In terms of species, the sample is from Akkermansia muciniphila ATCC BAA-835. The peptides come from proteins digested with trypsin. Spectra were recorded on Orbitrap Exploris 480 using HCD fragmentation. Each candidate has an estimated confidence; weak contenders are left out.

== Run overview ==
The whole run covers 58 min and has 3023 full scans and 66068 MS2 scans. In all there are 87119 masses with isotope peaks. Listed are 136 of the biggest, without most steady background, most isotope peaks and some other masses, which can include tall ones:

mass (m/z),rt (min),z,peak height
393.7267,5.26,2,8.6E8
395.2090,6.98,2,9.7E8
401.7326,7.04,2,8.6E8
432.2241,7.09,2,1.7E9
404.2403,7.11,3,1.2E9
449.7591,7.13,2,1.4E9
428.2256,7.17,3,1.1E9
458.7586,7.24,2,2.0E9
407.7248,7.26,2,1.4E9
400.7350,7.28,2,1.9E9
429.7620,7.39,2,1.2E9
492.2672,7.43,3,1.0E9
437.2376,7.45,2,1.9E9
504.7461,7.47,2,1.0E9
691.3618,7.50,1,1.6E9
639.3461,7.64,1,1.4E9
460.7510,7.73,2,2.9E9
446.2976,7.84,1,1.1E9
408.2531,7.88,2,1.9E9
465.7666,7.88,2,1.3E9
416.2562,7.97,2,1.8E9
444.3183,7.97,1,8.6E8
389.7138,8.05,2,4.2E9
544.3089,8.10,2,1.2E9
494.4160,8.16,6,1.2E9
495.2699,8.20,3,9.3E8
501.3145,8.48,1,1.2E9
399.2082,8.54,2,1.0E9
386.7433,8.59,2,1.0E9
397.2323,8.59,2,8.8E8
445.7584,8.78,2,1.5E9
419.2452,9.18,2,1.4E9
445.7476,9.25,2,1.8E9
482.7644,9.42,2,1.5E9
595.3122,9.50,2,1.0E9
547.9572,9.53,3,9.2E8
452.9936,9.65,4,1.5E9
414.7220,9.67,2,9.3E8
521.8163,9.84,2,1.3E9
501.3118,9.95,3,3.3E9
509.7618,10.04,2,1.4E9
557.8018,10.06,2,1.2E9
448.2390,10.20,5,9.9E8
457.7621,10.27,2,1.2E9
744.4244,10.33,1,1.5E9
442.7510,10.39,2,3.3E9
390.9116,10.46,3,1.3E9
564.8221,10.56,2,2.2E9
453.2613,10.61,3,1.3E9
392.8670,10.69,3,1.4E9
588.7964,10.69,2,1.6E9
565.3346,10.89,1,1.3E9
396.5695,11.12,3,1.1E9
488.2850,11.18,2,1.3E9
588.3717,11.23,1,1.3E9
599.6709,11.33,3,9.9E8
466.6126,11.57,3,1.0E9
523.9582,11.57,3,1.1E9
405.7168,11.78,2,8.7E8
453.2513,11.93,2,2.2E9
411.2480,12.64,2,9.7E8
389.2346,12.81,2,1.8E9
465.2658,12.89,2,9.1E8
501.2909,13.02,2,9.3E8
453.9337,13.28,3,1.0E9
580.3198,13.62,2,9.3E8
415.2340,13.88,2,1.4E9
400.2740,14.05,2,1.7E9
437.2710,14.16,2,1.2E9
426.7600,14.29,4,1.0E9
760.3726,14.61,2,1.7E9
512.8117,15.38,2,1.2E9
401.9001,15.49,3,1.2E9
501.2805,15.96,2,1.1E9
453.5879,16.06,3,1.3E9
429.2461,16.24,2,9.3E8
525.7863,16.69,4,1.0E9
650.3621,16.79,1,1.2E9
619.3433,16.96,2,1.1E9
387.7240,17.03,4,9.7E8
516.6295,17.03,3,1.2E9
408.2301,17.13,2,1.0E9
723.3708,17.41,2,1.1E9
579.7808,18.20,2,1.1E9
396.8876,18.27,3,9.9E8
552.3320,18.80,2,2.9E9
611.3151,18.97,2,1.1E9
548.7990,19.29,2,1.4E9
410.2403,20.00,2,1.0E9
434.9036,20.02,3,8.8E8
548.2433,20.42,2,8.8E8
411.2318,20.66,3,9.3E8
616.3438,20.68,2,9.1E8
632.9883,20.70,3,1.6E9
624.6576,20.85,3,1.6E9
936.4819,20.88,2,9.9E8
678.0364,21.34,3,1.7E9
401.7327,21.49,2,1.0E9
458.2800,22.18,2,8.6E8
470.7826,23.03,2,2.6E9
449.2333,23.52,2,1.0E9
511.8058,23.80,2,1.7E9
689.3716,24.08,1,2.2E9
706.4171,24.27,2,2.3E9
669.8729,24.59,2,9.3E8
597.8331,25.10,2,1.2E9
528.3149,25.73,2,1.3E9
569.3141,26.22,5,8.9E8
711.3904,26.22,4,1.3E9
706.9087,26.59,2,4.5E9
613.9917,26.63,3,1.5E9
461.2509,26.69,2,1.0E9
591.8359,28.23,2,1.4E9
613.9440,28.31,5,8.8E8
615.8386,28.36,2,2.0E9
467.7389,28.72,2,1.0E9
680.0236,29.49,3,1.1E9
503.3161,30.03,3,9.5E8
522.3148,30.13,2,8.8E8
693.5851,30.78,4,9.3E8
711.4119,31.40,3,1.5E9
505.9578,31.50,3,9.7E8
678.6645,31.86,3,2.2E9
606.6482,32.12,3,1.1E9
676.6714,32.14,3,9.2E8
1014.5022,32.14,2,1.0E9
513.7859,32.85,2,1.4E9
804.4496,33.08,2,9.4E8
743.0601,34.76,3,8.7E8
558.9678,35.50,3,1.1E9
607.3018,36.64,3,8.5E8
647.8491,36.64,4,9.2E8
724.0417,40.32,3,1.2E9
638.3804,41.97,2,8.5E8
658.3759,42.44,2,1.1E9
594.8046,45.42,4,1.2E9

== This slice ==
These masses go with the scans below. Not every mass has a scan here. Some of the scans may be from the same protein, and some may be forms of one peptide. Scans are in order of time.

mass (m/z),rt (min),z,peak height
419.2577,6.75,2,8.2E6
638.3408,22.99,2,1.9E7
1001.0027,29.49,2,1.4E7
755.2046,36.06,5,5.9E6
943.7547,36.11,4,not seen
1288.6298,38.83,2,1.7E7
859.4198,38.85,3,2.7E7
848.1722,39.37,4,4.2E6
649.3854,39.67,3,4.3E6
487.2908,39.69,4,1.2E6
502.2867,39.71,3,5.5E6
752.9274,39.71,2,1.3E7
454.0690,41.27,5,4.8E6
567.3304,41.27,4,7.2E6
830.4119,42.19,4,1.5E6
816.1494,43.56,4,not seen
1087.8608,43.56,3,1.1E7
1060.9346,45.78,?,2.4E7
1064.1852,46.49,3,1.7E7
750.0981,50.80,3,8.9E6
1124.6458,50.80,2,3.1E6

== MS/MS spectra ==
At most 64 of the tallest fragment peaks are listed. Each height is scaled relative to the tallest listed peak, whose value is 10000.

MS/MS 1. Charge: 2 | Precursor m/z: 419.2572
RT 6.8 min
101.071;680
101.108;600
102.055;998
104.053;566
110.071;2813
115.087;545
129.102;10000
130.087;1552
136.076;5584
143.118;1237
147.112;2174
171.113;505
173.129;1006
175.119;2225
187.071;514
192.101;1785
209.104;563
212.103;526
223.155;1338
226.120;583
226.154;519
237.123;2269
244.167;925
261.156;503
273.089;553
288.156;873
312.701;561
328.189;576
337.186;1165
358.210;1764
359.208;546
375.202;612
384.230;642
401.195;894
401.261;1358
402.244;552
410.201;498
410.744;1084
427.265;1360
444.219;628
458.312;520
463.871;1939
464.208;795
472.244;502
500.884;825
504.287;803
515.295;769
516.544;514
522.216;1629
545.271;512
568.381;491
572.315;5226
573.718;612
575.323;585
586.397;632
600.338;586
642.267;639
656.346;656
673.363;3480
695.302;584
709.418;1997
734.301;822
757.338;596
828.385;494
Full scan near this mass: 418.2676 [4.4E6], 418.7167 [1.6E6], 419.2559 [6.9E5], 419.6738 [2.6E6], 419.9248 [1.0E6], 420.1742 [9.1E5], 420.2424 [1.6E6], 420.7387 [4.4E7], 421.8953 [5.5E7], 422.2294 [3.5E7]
Annotated peaks:
175.119 y1
458.312 y4
709.418 y7
226.120 b3-NH3
101.108 a1
410.744 parent-NH3^2
110.071 imm. H
Peptide: KGGHLAVR (prob. 90%)
Protein: UTP--glucose-1-phosphate uridylyltransferase (Amuc_1741, B2UMK3)

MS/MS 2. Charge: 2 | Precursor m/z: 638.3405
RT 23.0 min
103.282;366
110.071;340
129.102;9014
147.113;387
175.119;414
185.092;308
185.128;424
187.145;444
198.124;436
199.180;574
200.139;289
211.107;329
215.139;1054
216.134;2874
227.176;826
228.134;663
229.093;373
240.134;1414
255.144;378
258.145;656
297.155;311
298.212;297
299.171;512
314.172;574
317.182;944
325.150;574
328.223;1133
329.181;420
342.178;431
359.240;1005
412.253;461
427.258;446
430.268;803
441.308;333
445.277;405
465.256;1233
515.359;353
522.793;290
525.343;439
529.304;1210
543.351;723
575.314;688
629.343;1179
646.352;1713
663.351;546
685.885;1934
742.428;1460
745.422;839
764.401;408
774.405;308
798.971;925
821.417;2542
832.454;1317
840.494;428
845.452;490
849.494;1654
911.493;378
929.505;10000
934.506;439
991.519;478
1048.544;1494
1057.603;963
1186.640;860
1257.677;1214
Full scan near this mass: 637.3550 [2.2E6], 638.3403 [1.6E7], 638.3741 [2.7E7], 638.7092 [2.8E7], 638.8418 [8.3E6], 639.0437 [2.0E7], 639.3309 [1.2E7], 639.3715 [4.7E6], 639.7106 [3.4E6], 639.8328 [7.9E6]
Annotated peaks:
147.113 y1
445.277 y4
663.351 y6
764.401 y7
821.417 y8
934.506 y9
991.519 y10
1048.544 y11
228.134 b2
342.178 b4
129.102 y1-H2O
258.145 y2-NH3
211.107 b2-NH3
325.150 b4-NH3
200.139 a2
629.343 parent-H2O^2
Peptide: LNGGLGTSMGLQK (prob. 99%)
Protein: UTP--glucose-1-phosphate uridylyltransferase (Amuc_1741, B2UMK3)
Likely also present: SKTLIIAEKPSVATDLAR [z=3] - y1 175.119, b2 216.134, b3 317.182, y3 359.240, b4 430.268, b5 543.351, y5 575.314, y6 646.352, y7 745.422, y8 832.454, y9 929.505, y10 1057.603, y11 1186.640, y12 1257.677

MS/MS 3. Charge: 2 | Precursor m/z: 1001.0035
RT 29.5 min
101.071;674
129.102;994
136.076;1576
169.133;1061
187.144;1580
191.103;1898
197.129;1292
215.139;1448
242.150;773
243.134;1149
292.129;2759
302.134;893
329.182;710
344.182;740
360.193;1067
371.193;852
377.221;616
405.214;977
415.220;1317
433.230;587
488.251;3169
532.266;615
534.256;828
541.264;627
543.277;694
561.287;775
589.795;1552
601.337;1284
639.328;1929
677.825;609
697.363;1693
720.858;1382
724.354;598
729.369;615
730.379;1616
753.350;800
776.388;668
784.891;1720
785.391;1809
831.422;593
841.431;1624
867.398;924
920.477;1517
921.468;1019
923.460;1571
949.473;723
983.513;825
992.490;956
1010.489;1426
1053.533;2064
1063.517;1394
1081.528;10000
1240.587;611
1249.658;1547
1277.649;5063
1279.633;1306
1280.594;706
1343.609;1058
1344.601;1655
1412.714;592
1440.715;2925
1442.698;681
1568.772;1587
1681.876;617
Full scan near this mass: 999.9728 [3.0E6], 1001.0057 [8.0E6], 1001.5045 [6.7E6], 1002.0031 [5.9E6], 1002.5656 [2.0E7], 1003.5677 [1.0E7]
Annotated peaks:
191.103 y2
433.230 y4
561.287 y5
724.354 y6
920.477 y8
215.139 b2
329.182 b3
697.363 b6
923.460 b8
1010.489 b9
1081.528 b10
541.264 b10^2
589.795 b11^2
1277.649 b12
639.328 b12^2
1440.715 b13
720.858 b13^2
1568.772 b14
784.891 b14^2
841.431 b15^2
302.134 y3-H2O
415.220 y4-H2O
543.277 y5-H2O
197.129 b2-H2O
1063.517 b10-H2O
532.266 b10-H2O^2
187.144 a2
1053.533 a10
1249.658 a12
1412.714 a13
992.490 parent-NH3^2
242.150 internal QL
243.134 internal LE
292.129 internal YQ
344.182 internal LET
360.193 internal PVY
371.193 internal QLE
405.214 internal YQL
488.251 internal PVYQ
534.256 internal YQLE
601.337 internal PVYQL
730.379 internal PVYQLE
101.071 imm. Q
136.076 imm. Y
785.391 b14^2 13C
Peptide: TLNPRDPESAPVYQLETA (prob. 99%)
Protein: UTP--glucose-1-phosphate uridylyltransferase (Amuc_1741, B2UMK3)

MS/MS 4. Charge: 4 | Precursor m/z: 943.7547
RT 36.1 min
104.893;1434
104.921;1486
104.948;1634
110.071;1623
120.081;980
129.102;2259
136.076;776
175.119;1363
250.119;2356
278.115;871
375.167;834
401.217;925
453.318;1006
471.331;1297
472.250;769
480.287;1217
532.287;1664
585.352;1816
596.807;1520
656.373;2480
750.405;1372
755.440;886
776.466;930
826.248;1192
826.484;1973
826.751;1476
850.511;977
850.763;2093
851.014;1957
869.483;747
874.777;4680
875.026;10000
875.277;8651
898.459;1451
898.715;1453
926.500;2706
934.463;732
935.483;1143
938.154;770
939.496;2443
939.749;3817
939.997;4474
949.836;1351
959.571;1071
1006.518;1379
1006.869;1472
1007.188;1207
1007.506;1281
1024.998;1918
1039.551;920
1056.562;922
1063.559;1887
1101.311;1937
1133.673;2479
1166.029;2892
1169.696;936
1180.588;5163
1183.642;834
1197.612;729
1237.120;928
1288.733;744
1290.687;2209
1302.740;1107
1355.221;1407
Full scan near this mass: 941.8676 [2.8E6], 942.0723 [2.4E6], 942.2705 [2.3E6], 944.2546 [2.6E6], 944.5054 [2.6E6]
Annotated peaks:
175.119 y1
401.217 y3
472.250 y4
656.373 y6
755.440 y7
869.483 y8
926.500 y9
1063.559 y10
532.287 y10^2
596.807 y11^2
1183.642 b21^2
1290.687 b23^2
1355.221 b24^2
1006.518 b27^3
1039.551 b28^3
939.496 parent-NH3^4
110.071 imm. H
120.081 imm. F
939.749 parent-NH3^4 13C
939.997 parent-NH3^4 13C2
Peptide: SRFFPVKTTSDLFLLRSDAIAVDEHGNVALAPER (prob. 90%)
Protein: UTP--glucose-1-phosphate uridylyltransferase (Amuc_1741, B2UMK3)

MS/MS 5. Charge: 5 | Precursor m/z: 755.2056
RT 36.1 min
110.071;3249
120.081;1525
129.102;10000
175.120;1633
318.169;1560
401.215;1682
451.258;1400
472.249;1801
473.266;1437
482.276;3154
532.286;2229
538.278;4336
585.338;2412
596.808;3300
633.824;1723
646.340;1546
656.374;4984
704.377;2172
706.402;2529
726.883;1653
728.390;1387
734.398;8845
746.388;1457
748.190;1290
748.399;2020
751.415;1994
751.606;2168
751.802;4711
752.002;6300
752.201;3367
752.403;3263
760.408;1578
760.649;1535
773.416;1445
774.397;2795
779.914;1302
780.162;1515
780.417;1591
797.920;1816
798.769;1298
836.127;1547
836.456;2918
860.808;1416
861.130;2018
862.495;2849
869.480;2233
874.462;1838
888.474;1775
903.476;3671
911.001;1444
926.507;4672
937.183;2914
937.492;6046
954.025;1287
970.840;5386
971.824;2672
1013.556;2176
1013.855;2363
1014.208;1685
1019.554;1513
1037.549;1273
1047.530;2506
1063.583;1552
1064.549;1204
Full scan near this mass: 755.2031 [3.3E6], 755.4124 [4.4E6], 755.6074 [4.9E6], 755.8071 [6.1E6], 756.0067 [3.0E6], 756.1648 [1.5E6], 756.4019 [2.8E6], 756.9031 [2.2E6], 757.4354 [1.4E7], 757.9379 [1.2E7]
The same neutral mass as scan 4, at another charge and at about the same time. The peaks in common include that scan's y1, y3, y4, y6, y8, y9, y10^2 and y11^2.
Annotated peaks:
175.120 y1
401.215 y3
472.249 y4
585.338 y5
656.374 y6
869.480 y8
926.507 y9
532.286 y10^2
596.808 y11^2
836.127 y23^3
874.462 y24^3
903.476 y25^3
970.840 y27^3
538.278 b4
318.169 b5^2
734.398 b6
862.495 b7
482.276 b8^2
633.824 b11^2
704.377 b18^3
860.808 b23^3
473.266 b8-H2O^2
706.402 a6
751.606 parent-H2O^5
751.802 parent-NH3^5
110.071 imm. H
120.081 imm. F
752.002 parent-NH3^5 13C
752.201 parent-NH3^5 13C2
752.403 parent-NH3^5 13C3
836.456 y23^3 13C
Peptide: SRFFPVKTTSDLFLLRSDAIAVDEHGNVALAPER (prob. 99%)
Protein: UTP--glucose-1-phosphate uridylyltransferase (Amuc_1741, B2UMK3)

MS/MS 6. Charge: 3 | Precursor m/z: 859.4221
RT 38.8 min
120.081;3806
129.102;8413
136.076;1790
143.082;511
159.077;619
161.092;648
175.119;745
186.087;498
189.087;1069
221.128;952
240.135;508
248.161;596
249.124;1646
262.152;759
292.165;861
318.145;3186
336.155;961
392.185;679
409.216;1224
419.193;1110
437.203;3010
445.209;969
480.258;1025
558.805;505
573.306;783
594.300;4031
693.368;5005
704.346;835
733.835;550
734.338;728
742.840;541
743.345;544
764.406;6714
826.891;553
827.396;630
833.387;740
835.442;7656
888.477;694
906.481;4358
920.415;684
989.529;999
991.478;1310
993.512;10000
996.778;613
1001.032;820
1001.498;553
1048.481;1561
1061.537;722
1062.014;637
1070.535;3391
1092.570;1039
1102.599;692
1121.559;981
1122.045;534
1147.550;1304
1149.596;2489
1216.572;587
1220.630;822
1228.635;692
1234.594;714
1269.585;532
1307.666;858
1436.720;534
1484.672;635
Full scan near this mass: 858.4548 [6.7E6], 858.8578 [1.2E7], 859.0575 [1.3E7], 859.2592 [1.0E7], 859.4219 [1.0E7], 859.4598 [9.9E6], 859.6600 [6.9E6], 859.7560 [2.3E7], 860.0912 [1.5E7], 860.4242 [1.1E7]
Annotated peaks:
175.119 y1
262.152 y2
409.216 y3
480.258 y4
594.300 y5
693.368 y6
764.406 y7
835.442 y8
906.481 y9
993.512 y10
1092.570 y11
1149.596 y12
1220.630 y13
1307.666 y14
1436.720 y15
1070.535 y21^2
189.087 b2
336.155 b3
437.203 b4
1269.585 b11
1484.672 b14
742.840 b14^2
888.477 y9-H2O
1062.014 y21-NH3^2
318.145 b3-H2O
419.193 b4-H2O
733.835 b14-H2O^2
826.891 b16-H2O^2
161.092 a2
143.082 internal AA
159.077 internal SA
186.087 internal NA
221.128 internal TF-CO
249.124 internal TF
445.209 internal PFAE
573.306 internal PFAEK
704.346 internal PFAEKM
120.081 imm. F
734.338 b14-H2O^2 13C
743.345 b14^2 13C
827.396 b16-H2O^2 13C
Peptide: STFTPFAEKMESAGVSAAAVNAFSR (prob. 99%)
Protein: UTP--glucose-1-phosphate uridylyltransferase (Amuc_1741, B2UMK3)

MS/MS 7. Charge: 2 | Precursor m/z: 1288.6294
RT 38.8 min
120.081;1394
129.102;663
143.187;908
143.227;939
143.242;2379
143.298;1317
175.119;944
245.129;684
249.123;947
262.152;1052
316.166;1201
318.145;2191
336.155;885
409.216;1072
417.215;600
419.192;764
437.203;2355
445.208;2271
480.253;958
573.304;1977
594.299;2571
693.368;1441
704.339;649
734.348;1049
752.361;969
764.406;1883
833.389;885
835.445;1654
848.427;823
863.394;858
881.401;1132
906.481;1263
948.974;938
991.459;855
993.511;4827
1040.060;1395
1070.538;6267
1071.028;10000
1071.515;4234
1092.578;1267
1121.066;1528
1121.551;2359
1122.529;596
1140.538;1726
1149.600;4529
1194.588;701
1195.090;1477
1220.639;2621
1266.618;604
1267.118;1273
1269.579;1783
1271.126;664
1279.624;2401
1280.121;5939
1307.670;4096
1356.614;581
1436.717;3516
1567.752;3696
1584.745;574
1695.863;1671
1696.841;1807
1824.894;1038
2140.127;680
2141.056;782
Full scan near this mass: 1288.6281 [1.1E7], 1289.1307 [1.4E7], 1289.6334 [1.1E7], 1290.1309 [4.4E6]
Same neutral mass as scan 6, at another charge and at about the same time. Shared peaks include scan 6's y9, y10, y11, y12, y13, y14, y15 and y21^2.
Annotated peaks:
175.119 y1
262.152 y2
409.216 y3
480.253 y4
594.299 y5
693.368 y6
764.406 y7
835.445 y8
906.481 y9
993.511 y10
1092.578 y11
1149.600 y12
1220.639 y13
1307.670 y14
1436.717 y15
1567.752 y16
1695.863 y17
848.427 y17^2
1824.894 y18
1070.538 y21^2
1194.588 y23^2
336.155 b3
437.203 b4
752.361 b7
881.401 b8
1140.538 b10
1269.579 b11
1356.614 b12
318.145 b3-H2O
419.192 b4-H2O
734.348 b7-H2O
863.394 b8-H2O
1122.529 b10-H2O
1279.624 parent-H2O^2
1280.121 parent-NH3^2
245.129 internal PF
249.123 internal TF
316.166 internal PFA
417.215 internal TPFA
445.208 internal PFAE
573.304 internal PFAEK
704.339 internal PFAEKM
120.081 imm. F
1195.090 y23^2 13C
Peptide: STFTPFAEKMESAGVSAAAVNAFSR (prob. 99%)
Protein: UTP--glucose-1-phosphate uridylyltransferase (Amuc_1741, B2UMK3)

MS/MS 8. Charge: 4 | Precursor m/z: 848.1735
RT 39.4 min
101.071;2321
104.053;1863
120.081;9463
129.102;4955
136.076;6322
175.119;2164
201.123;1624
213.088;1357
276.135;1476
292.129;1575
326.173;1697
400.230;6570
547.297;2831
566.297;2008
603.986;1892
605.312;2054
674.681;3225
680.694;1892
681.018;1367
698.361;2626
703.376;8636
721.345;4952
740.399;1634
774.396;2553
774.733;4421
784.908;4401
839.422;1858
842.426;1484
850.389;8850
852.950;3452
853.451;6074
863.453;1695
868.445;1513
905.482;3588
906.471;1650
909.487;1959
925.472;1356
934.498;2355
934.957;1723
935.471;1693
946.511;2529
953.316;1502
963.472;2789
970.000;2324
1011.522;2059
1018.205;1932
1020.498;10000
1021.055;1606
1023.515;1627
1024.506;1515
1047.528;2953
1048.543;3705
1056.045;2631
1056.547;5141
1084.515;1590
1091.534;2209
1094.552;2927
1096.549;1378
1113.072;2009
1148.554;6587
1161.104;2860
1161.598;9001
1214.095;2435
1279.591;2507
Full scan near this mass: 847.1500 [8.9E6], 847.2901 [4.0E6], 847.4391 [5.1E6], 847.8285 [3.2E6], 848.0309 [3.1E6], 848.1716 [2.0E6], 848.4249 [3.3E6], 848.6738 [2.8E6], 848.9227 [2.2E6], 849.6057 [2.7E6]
Annotated peaks:
175.119 y1
400.230 y4
547.297 y5
721.345 y6
850.389 y7
963.472 y8
1020.498 y9
1091.534 y10
1148.554 y11
1279.591 y12
605.312 b11^2
703.376 b13^2
784.908 b14^2
566.297 b15^3
905.482 b16^2
603.986 b16^3
970.000 b17^2
680.694 b18^3
1056.045 b19^2
1214.095 b23^2
1011.522 b18-H2O^2
1047.528 b19-NH3^2
213.088 internal DP
292.129 internal YQ
101.071 imm. Q
104.053 imm. M
120.081 imm. F
136.076 imm. Y
1056.547 b19^2 13C
Peptide: KTLNPRDPESAPVYQLETAMGAGIEC[Propionamide]FPGAR (prob. 90%)
Protein: UTP--glucose-1-phosphate uridylyltransferase (Amuc_1741, B2UMK3)

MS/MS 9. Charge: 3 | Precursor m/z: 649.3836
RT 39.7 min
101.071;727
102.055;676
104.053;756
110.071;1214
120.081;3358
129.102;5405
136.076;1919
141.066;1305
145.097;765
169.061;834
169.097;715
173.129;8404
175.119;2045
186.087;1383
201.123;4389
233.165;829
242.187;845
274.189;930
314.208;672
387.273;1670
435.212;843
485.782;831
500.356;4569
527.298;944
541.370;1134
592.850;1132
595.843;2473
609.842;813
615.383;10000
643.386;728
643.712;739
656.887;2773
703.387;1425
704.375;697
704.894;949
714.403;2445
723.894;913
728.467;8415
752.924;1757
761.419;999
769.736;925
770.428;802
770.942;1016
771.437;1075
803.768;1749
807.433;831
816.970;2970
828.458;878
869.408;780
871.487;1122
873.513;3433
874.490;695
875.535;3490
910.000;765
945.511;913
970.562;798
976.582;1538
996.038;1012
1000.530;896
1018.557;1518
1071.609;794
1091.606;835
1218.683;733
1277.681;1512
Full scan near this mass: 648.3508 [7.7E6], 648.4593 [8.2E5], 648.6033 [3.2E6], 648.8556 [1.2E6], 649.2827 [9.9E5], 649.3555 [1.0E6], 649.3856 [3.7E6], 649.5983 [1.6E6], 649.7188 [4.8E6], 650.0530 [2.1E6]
Annotated peaks:
175.119 y1
274.189 y2
387.273 y3
500.356 y4
615.383 y5
728.467 y6
875.535 y7
976.582 y8
1091.606 y9
1277.681 y11
703.387 y12^2
752.924 y13^2
816.970 y14^2
873.513 y15^2
201.123 b2
314.208 b3
541.370 b5
970.562 b9
485.782 b9^2
1071.609 b10
1218.683 b11
609.842 b11^2
723.894 b13^2
527.298 b10-H2O^2
771.437 b14-H2O^2
828.458 b15-NH3^2
173.129 a2
643.386 parent-H2O^3
643.712 parent-NH3^3
242.187 internal LK
102.055 imm. E
120.081 imm. F
Peptide: SLLKVKGEDTFLDLIVR (prob. 99%)
Protein: UTP--glucose-1-phosphate uridylyltransferase (Amuc_1741, B2UMK3)

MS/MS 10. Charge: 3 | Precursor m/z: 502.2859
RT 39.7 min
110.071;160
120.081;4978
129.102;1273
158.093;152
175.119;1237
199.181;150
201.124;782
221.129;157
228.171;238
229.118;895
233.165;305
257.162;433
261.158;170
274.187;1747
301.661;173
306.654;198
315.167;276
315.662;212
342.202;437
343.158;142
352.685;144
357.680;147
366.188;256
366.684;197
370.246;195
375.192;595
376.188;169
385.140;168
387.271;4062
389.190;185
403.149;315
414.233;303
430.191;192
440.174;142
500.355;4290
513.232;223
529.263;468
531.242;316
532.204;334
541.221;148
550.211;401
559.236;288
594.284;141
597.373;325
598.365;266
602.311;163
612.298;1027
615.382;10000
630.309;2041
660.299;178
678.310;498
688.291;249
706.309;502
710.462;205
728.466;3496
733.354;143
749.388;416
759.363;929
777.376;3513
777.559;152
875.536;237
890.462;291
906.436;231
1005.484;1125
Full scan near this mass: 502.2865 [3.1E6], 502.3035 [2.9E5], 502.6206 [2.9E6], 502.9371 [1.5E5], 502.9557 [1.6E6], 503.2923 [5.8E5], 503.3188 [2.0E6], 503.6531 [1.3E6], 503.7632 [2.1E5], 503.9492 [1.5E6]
Relative to scan 9, the neutral mass is about 441.29 Da lighter. The peaks in common include that scan's y1, y2, y3, y4, y5, y6 and y7. Shifted by that mass, divided by the ion's charge: that scan's b9 to 529.263 (b5 here), b10 to 630.309 (b6 here), b11 to 777.376 (b7 here), b11^2 to 389.190 (b7^2 here).
Annotated peaks:
175.119 y1
274.187 y2
387.271 y3
500.355 y4
615.382 y5
728.466 y6
875.536 y7
228.171 b2
414.233 b4
529.263 b5
630.309 b6
315.662 b6^2
777.376 b7
389.190 b7^2
890.462 b8
1005.484 b9
158.093 y1-NH3
257.162 y2-NH3
370.246 y3-NH3
597.373 y5-H2O
710.462 y6-H2O
602.311 y10-NH3^2
612.298 b6-H2O
306.654 b6-H2O^2
759.363 b7-H2O
201.124 internal LD-CO
229.118 internal LD
233.165 internal FL-CO
261.158 internal FL
315.167 internal KGE
342.202 internal LDL
376.188 internal FLD
403.149 internal GEDT
430.191 internal KGED
120.081 imm. F
Peptide: VKGEDTFLDLIVR (prob. 95%)
Protein: UTP--glucose-1-phosphate uridylyltransferase (Amuc_1741, B2UMK3)

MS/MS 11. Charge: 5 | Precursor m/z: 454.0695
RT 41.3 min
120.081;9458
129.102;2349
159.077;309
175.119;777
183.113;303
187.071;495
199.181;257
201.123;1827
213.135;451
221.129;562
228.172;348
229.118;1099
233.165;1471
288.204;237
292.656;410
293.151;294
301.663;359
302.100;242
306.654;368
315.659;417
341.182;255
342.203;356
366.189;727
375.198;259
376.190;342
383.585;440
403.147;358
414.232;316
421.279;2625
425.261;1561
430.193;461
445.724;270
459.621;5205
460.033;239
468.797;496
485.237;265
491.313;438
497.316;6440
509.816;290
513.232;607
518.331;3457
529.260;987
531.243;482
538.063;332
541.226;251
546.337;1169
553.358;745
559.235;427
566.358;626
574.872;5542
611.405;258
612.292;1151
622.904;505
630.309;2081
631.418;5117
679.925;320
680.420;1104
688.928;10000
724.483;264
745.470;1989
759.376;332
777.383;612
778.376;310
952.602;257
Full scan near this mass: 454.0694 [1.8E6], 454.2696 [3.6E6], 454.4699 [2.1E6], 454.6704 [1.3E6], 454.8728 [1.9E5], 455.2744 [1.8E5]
Against scan 10, this peptide measures about 761.48 Da heavier. Recurring here: that scan's b2, b4, b5, b6, b6^2, b7 and y1.
Annotated peaks:
175.119 y1
288.204 y2
425.261 y3
213.135 y3^2
553.358 y4
468.797 y7^2
518.331 y8^2
574.872 y9^2
383.585 y9^3
631.418 y10^2
421.279 y10^3
688.928 y11^2
459.621 y11^3
745.470 y12^2
497.316 y12^3
546.337 y13^3
228.172 b2
414.232 b4
529.260 b5
630.309 b6
315.659 b6^2
777.383 b7
509.816 y8-NH3^2
566.358 y9-NH3^2
622.904 y10-NH3^2
679.925 y11-H2O^2
680.420 y11-NH3^2
612.292 b6-H2O
306.654 b6-H2O^2
759.376 b7-H2O
159.077 internal GE-CO
187.071 internal GE
201.123 internal LD-CO
229.118 internal LD
302.100 internal GED
342.203 internal LDL
376.190 internal FLD
403.147 internal GEDT
430.193 internal KGED
120.081 imm. F
Peptide: VKGEDTFLDLIVRQVKHLR (prob. 99%)
Protein: UTP--glucose-1-phosphate uridylyltransferase (Amuc_1741, B2UMK3)

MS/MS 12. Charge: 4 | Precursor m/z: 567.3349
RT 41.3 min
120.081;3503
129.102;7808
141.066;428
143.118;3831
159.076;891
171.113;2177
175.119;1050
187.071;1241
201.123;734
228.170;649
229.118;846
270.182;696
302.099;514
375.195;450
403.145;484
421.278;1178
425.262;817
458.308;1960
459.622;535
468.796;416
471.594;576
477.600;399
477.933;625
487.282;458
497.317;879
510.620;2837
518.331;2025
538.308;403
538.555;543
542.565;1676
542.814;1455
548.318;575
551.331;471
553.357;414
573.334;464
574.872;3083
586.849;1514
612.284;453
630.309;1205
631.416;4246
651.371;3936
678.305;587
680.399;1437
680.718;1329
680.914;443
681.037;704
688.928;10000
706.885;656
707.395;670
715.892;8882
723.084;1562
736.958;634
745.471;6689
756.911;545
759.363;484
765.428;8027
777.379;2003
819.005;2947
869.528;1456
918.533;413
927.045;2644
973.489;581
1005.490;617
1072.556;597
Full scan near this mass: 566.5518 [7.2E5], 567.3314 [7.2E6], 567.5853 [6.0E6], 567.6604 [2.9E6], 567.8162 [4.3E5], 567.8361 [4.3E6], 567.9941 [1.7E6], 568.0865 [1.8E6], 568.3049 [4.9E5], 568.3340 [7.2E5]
Same neutral mass as scan 11, in a different charge state and at about the same time. The peaks in common include scan 11's y8^2, y9^2, y10^2, y10^3, y11^2, y11^3, y12^2 and y12^3.
Annotated peaks:
175.119 y1
425.262 y3
553.357 y4
468.796 y7^2
518.331 y8^2
574.872 y9^2
631.416 y10^2
421.278 y10^3
688.928 y11^2
459.622 y11^3
745.471 y12^2
497.317 y12^3
819.005 y13^2
869.528 y14^2
927.045 y15^2
723.084 y18^3
542.565 y18^4
228.170 b2
630.309 b6
777.379 b7
1005.490 b9
736.958 y12-NH3^2
918.533 y15-NH3^2
759.363 b7-H2O
159.076 internal GE-CO
187.071 internal GE
201.123 internal LD-CO
229.118 internal LD
302.099 internal GED
403.145 internal GEDT
120.081 imm. F
542.814 y18^4 13C
Peptide: VKGEDTFLDLIVRQVKHLR (prob. 99%)
Protein: UTP--glucose-1-phosphate uridylyltransferase (Amuc_1741, B2UMK3)

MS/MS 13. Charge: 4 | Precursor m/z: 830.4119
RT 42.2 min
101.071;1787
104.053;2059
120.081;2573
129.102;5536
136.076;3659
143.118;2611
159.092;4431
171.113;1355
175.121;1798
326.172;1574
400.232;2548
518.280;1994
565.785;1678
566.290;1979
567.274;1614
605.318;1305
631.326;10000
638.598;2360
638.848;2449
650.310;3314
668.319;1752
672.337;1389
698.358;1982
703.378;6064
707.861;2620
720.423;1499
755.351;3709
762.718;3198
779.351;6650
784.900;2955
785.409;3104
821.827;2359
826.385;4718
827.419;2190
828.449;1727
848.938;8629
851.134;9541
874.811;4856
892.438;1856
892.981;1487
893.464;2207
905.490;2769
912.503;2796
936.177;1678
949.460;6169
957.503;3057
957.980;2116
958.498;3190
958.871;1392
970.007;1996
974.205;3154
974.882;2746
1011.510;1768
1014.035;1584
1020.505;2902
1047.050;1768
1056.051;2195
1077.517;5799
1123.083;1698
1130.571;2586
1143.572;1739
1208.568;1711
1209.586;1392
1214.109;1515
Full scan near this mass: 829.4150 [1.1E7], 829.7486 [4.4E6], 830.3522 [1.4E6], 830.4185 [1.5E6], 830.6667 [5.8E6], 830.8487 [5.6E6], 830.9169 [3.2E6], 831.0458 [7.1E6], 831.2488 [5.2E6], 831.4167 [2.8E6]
Relative to scan 8, this peptide measures about 71.05 Da lighter. The peaks in common include that scan's b14^2, b15^3, b16^2, b17^2, b19^2, b23^2, y1 and y4. Moved by the same mass: that scan's y6 to 650.310, y7 to 779.351, y8 to 892.438, y9 to 949.460, y10 to 1020.505.
Annotated peaks:
175.121 y1
400.232 y4
650.310 y6
779.351 y7
892.438 y8
949.460 y9
1020.505 y10
1077.517 y11
1208.568 y12
755.351 y15^2
605.318 b11^2
703.378 b13^2
784.900 b14^2
848.938 b15^2
566.290 b15^3
905.490 b16^2
970.007 b17^2
1056.051 b19^2
1214.109 b23^2
1011.510 b18-H2O^2
1047.050 b19-H2O^2
143.118 internal GI-CO
171.113 internal GI
101.071 imm. Q
104.053 imm. M
120.081 imm. F
136.076 imm. Y
Peptide: KTLNPRDPESAPVYQLETAMGAGIECFPGAR (prob. 99%)
Protein: UTP--glucose-1-phosphate uridylyltransferase (Amuc_1741, B2UMK3)

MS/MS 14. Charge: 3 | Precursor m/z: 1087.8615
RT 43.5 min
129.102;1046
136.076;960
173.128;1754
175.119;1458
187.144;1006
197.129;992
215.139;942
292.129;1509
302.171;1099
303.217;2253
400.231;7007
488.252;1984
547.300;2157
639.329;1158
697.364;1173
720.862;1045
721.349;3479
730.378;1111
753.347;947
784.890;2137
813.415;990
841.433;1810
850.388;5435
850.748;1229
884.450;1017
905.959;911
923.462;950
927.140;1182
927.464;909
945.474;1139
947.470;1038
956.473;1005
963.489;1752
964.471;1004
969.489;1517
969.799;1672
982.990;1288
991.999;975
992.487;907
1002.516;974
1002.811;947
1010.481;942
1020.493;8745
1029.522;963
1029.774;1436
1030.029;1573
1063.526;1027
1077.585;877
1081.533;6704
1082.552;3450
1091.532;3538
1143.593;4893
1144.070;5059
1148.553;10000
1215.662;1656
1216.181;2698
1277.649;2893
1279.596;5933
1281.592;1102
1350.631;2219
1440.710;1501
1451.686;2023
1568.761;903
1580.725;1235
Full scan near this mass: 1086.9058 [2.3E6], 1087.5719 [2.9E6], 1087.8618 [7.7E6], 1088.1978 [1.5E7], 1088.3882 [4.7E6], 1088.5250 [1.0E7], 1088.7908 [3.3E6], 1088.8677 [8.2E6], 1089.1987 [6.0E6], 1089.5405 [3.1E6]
Against scan 8, this peptide measures about 128.10 Da lighter. Recurring here: that scan's y4, y5, y6, y7, y9, y10, y11 and y12. Shifted by that mass, divided by the ion's charge: that scan's b13^2 to 639.329 (b12^2 here), b14^2 to 720.862 (b13^2 here), b16^2 to 841.433 (b15^2 here), b17^2 to 905.959 (b16^2 here), b19^2 to 991.999 (b18^2 here).
Annotated peaks:
175.119 y1
400.231 y4
547.300 y5
721.349 y6
850.388 y7
1020.493 y9
1091.532 y10
1148.553 y11
1279.596 y12
1350.631 y13
1451.686 y14
1580.725 y15
215.139 b2
697.364 b6
923.462 b8
1010.481 b9
1081.533 b10
1277.649 b12
639.329 b12^2
1440.710 b13
720.862 b13^2
1568.761 b14
784.890 b14^2
841.433 b15^2
905.959 b16^2
956.473 b17^2
991.999 b18^2
197.129 b2-H2O
992.487 b9-H2O
1063.526 b10-H2O
947.470 b17-H2O^2
982.990 b18-H2O^2
187.144 a2
292.129 internal YQ
488.252 internal PVYQ
730.378 internal PVYQLE
136.076 imm. Y
Peptide: TLNPRDPESAPVYQLETAMGAGIEC[Propionamide]FPGAR (prob. 90%)
Protein: UTP--glucose-1-phosphate uridylyltransferase (Amuc_1741, B2UMK3)

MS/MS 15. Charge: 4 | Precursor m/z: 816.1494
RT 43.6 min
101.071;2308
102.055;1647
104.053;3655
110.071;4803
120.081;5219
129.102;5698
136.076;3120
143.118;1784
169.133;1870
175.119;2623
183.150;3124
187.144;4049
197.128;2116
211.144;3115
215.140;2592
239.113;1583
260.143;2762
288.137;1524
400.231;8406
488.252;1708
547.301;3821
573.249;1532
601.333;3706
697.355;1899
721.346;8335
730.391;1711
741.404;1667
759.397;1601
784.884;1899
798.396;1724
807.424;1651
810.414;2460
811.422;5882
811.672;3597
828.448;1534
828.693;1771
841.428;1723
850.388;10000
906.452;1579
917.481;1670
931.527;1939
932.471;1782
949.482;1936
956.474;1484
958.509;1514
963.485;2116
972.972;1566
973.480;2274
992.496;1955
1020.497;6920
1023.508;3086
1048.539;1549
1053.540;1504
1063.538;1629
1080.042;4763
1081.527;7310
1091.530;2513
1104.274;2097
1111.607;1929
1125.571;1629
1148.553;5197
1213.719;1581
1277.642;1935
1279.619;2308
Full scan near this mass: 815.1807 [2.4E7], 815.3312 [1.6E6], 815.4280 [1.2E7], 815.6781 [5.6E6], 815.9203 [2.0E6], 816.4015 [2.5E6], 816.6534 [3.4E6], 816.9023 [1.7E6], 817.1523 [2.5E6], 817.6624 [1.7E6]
The same neutral mass as scan 14, at another charge and at about the same time. Recurring here: that scan's y1, y4, y5, y6, y7, y9, y10 and y11.
Annotated peaks:
175.119 y1
400.231 y4
547.301 y5
721.346 y6
850.388 y7
963.485 y8
1020.497 y9
1091.530 y10
1148.553 y11
215.140 b2
697.355 b6
1081.527 b10
1277.642 b12
784.884 b14^2
841.428 b15^2
956.474 b17^2
197.128 b2-H2O
992.496 b9-H2O
187.144 a2
488.252 internal PVYQ
601.333 internal PVYQL
101.071 imm. Q
102.055 imm. E
104.053 imm. M
120.081 imm. F
136.076 imm. Y
Peptide: TLNPRDPESAPVYQLETAMGAGIEC[Propionamide]FPGAR (prob. 90%)
Protein: UTP--glucose-1-phosphate uridylyltransferase (Amuc_1741, B2UMK3)

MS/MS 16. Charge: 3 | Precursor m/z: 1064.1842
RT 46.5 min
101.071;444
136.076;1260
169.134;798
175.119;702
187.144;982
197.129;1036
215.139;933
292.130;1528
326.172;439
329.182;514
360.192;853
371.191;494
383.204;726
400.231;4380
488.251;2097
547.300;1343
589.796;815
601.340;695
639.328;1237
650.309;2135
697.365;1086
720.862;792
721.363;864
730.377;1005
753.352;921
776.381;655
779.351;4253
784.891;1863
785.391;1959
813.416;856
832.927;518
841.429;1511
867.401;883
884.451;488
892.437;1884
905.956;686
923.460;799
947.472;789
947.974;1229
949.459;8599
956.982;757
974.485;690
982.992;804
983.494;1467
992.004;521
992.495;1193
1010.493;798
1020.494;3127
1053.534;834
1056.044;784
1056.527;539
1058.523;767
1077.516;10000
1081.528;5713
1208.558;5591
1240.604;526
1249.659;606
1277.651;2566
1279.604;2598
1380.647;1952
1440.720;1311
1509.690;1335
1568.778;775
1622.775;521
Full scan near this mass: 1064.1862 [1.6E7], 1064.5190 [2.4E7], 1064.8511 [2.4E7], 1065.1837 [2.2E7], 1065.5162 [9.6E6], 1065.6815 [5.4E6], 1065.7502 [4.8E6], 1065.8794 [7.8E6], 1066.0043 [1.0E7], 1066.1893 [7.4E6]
Against scan 14, this peptide measures about 71.03 Da lighter. The peaks in common include scan 14's b14, b14^2, b15^2, b16^2, b18^2, y1, y4 and y5. Moved by the same mass: that scan's y6 to 650.309, y7 to 779.351, y9 to 949.459, y10 to 1020.494, y11 to 1077.516.
Annotated peaks:
175.119 y1
400.231 y4
547.300 y5
650.309 y6
779.351 y7
892.437 y8
949.459 y9
1020.494 y10
1077.516 y11
1208.558 y12
1279.604 y13
1380.647 y14
1509.690 y15
1622.775 y16
215.139 b2
329.182 b3
697.365 b6
923.460 b8
1010.493 b9
1081.528 b10
589.796 b11^2
1277.651 b12
639.328 b12^2
1440.720 b13
720.862 b13^2
1568.778 b14
784.891 b14^2
841.429 b15^2
905.956 b16^2
992.004 b18^2
383.204 y4-NH3
867.401 y17-NH3^2
197.129 b2-H2O
776.381 b14-NH3^2
832.927 b15-NH3^2
947.472 b17-H2O^2
947.974 b17-NH3^2
982.992 b18-H2O^2
983.494 b18-NH3^2
187.144 a2
1053.534 a10
1249.659 a12
292.130 internal YQ
360.192 internal PVY
371.191 internal QLE
488.251 internal PVYQ
601.340 internal PVYQL
730.377 internal PVYQLE
101.071 imm. Q
136.076 imm. Y
721.363 b13^2 13C
785.391 b14^2 13C
Peptide: TLNPRDPESAPVYQLETAMGAGIECFPGAR (prob. 99%)
Protein: UTP--glucose-1-phosphate uridylyltransferase (Amuc_1741, B2UMK3)

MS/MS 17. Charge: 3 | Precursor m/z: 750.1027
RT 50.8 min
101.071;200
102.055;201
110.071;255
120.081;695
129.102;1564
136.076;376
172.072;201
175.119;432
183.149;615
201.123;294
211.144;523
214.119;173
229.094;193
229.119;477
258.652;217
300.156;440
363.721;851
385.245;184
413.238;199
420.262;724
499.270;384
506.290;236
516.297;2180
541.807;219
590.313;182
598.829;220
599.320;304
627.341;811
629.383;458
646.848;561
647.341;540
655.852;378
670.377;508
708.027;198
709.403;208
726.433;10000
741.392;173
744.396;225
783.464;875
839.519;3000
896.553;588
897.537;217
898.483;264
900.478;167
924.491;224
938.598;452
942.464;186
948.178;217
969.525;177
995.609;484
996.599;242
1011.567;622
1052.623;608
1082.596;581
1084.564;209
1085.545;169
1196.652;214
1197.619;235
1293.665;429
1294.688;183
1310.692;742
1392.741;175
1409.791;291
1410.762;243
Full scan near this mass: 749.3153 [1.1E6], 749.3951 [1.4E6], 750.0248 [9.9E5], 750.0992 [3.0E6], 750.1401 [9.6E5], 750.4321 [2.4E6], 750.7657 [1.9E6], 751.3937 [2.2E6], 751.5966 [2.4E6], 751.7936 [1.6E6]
Annotated peaks:
175.119 y1
516.297 y4
258.652 y4^2
629.383 y5
726.433 y6
363.721 y6^2
839.519 y7
420.262 y7^2
995.609 y9
1052.623 y10
229.119 b2
300.156 b3
413.238 b4
670.377 b6
783.464 b7
896.553 b8
1011.567 b9
506.290 b9^2
541.807 b10^2
1196.652 b11
598.829 b11^2
627.341 b12^2
1310.692 b13
655.852 b13^2
499.270 y4-NH3
709.403 y6-NH3
590.313 b11-NH3^2
1293.665 b13-NH3
646.848 b13-H2O^2
647.341 b13-NH3^2
1392.741 b14-NH3
201.123 a2
385.245 a4
172.072 internal NG
183.149 internal LP-CO
211.144 internal LP
214.119 internal GGV
229.094 internal NGG
102.055 imm. E
Peptide: LDALKEILDANGGVLPLPMIR (prob. 90%)
Protein: UTP--glucose-1-phosphate uridylyltransferase (Amuc_1741, B2UMK3)

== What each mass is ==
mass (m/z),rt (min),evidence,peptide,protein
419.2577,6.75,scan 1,KGGHLAVR,UTP--glucose-1-phosphate uridylyltransferase (B2UMK3)
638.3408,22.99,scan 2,LNGGLGTSMGLQK,UTP--glucose-1-phosphate uridylyltransferase (B2UMK3)
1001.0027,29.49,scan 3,TLNPRDPESAPVYQLETA,UTP--glucose-1-phosphate uridylyltransferase (B2UMK3)
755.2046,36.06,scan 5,SRFFPVKTTSDLFLLRSDAIAVDEHGNVALAPER,UTP--glucose-1-phosphate uridylyltransferase (B2UMK3)
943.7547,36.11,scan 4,SRFFPVKTTSDLFLLRSDAIAVDEHGNVALAPER,UTP--glucose-1-phosphate uridylyltransferase (B2UMK3)
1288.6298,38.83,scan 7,STFTPFAEKMESAGVSAAAVNAFSR,UTP--glucose-1-phosphate uridylyltransferase (B2UMK3)
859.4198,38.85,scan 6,STFTPFAEKMESAGVSAAAVNAFSR,UTP--glucose-1-phosphate uridylyltransferase (B2UMK3)
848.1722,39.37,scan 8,KTLNPRDPESAPVYQLETAMGAGIEC[Propionamide]FPGAR,UTP--glucose-1-phosphate uridylyltransferase (B2UMK3)
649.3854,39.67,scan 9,SLLKVKGEDTFLDLIVR,UTP--glucose-1-phosphate uridylyltransferase (B2UMK3)
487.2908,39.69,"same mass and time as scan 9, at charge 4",SLLKVKGEDTFLDLIVR,UTP--glucose-1-phosphate uridylyltransferase (B2UMK3)
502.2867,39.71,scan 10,VKGEDTFLDLIVR,UTP--glucose-1-phosphate uridylyltransferase (B2UMK3)
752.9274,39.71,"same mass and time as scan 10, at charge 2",VKGEDTFLDLIVR,UTP--glucose-1-phosphate uridylyltransferase (B2UMK3)
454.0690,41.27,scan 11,VKGEDTFLDLIVRQVKHLR,UTP--glucose-1-phosphate uridylyltransferase (B2UMK3)
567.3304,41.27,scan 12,VKGEDTFLDLIVRQVKHLR,UTP--glucose-1-phosphate uridylyltransferase (B2UMK3)
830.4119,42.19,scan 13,KTLNPRDPESAPVYQLETAMGAGIECFPGAR,UTP--glucose-1-phosphate uridylyltransferase (B2UMK3)
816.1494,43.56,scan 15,TLNPRDPESAPVYQLETAMGAGIEC[Propionamide]FPGAR,UTP--glucose-1-phosphate uridylyltransferase (B2UMK3)
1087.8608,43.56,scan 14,TLNPRDPESAPVYQLETAMGAGIEC[Propionamide]FPGAR,UTP--glucose-1-phosphate uridylyltransferase (B2UMK3)
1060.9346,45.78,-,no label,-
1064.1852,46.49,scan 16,TLNPRDPESAPVYQLETAMGAGIECFPGAR,UTP--glucose-1-phosphate uridylyltransferase (B2UMK3)
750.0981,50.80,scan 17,LDALKEILDANGGVLPLPMIR,UTP--glucose-1-phosphate uridylyltransferase (B2UMK3)
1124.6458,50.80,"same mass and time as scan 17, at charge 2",LDALKEILDANGGVLPLPMIR,UTP--glucose-1-phosphate uridylyltransferase (B2UMK3)

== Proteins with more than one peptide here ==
- Scans 1, 2, 3, 4, 5, 6, 7, 8, 9, 10, 11, 12, 13, 14, 15, 16 and 17: 11 peptides of UTP--glucose-1-phosphate uridylyltransferase (Amuc_1741, B2UMK3). These scans cover residues 2-26, 76-88, 91-113, 249-256, 296-316, 319-349 and 356-389 of its 461 residues.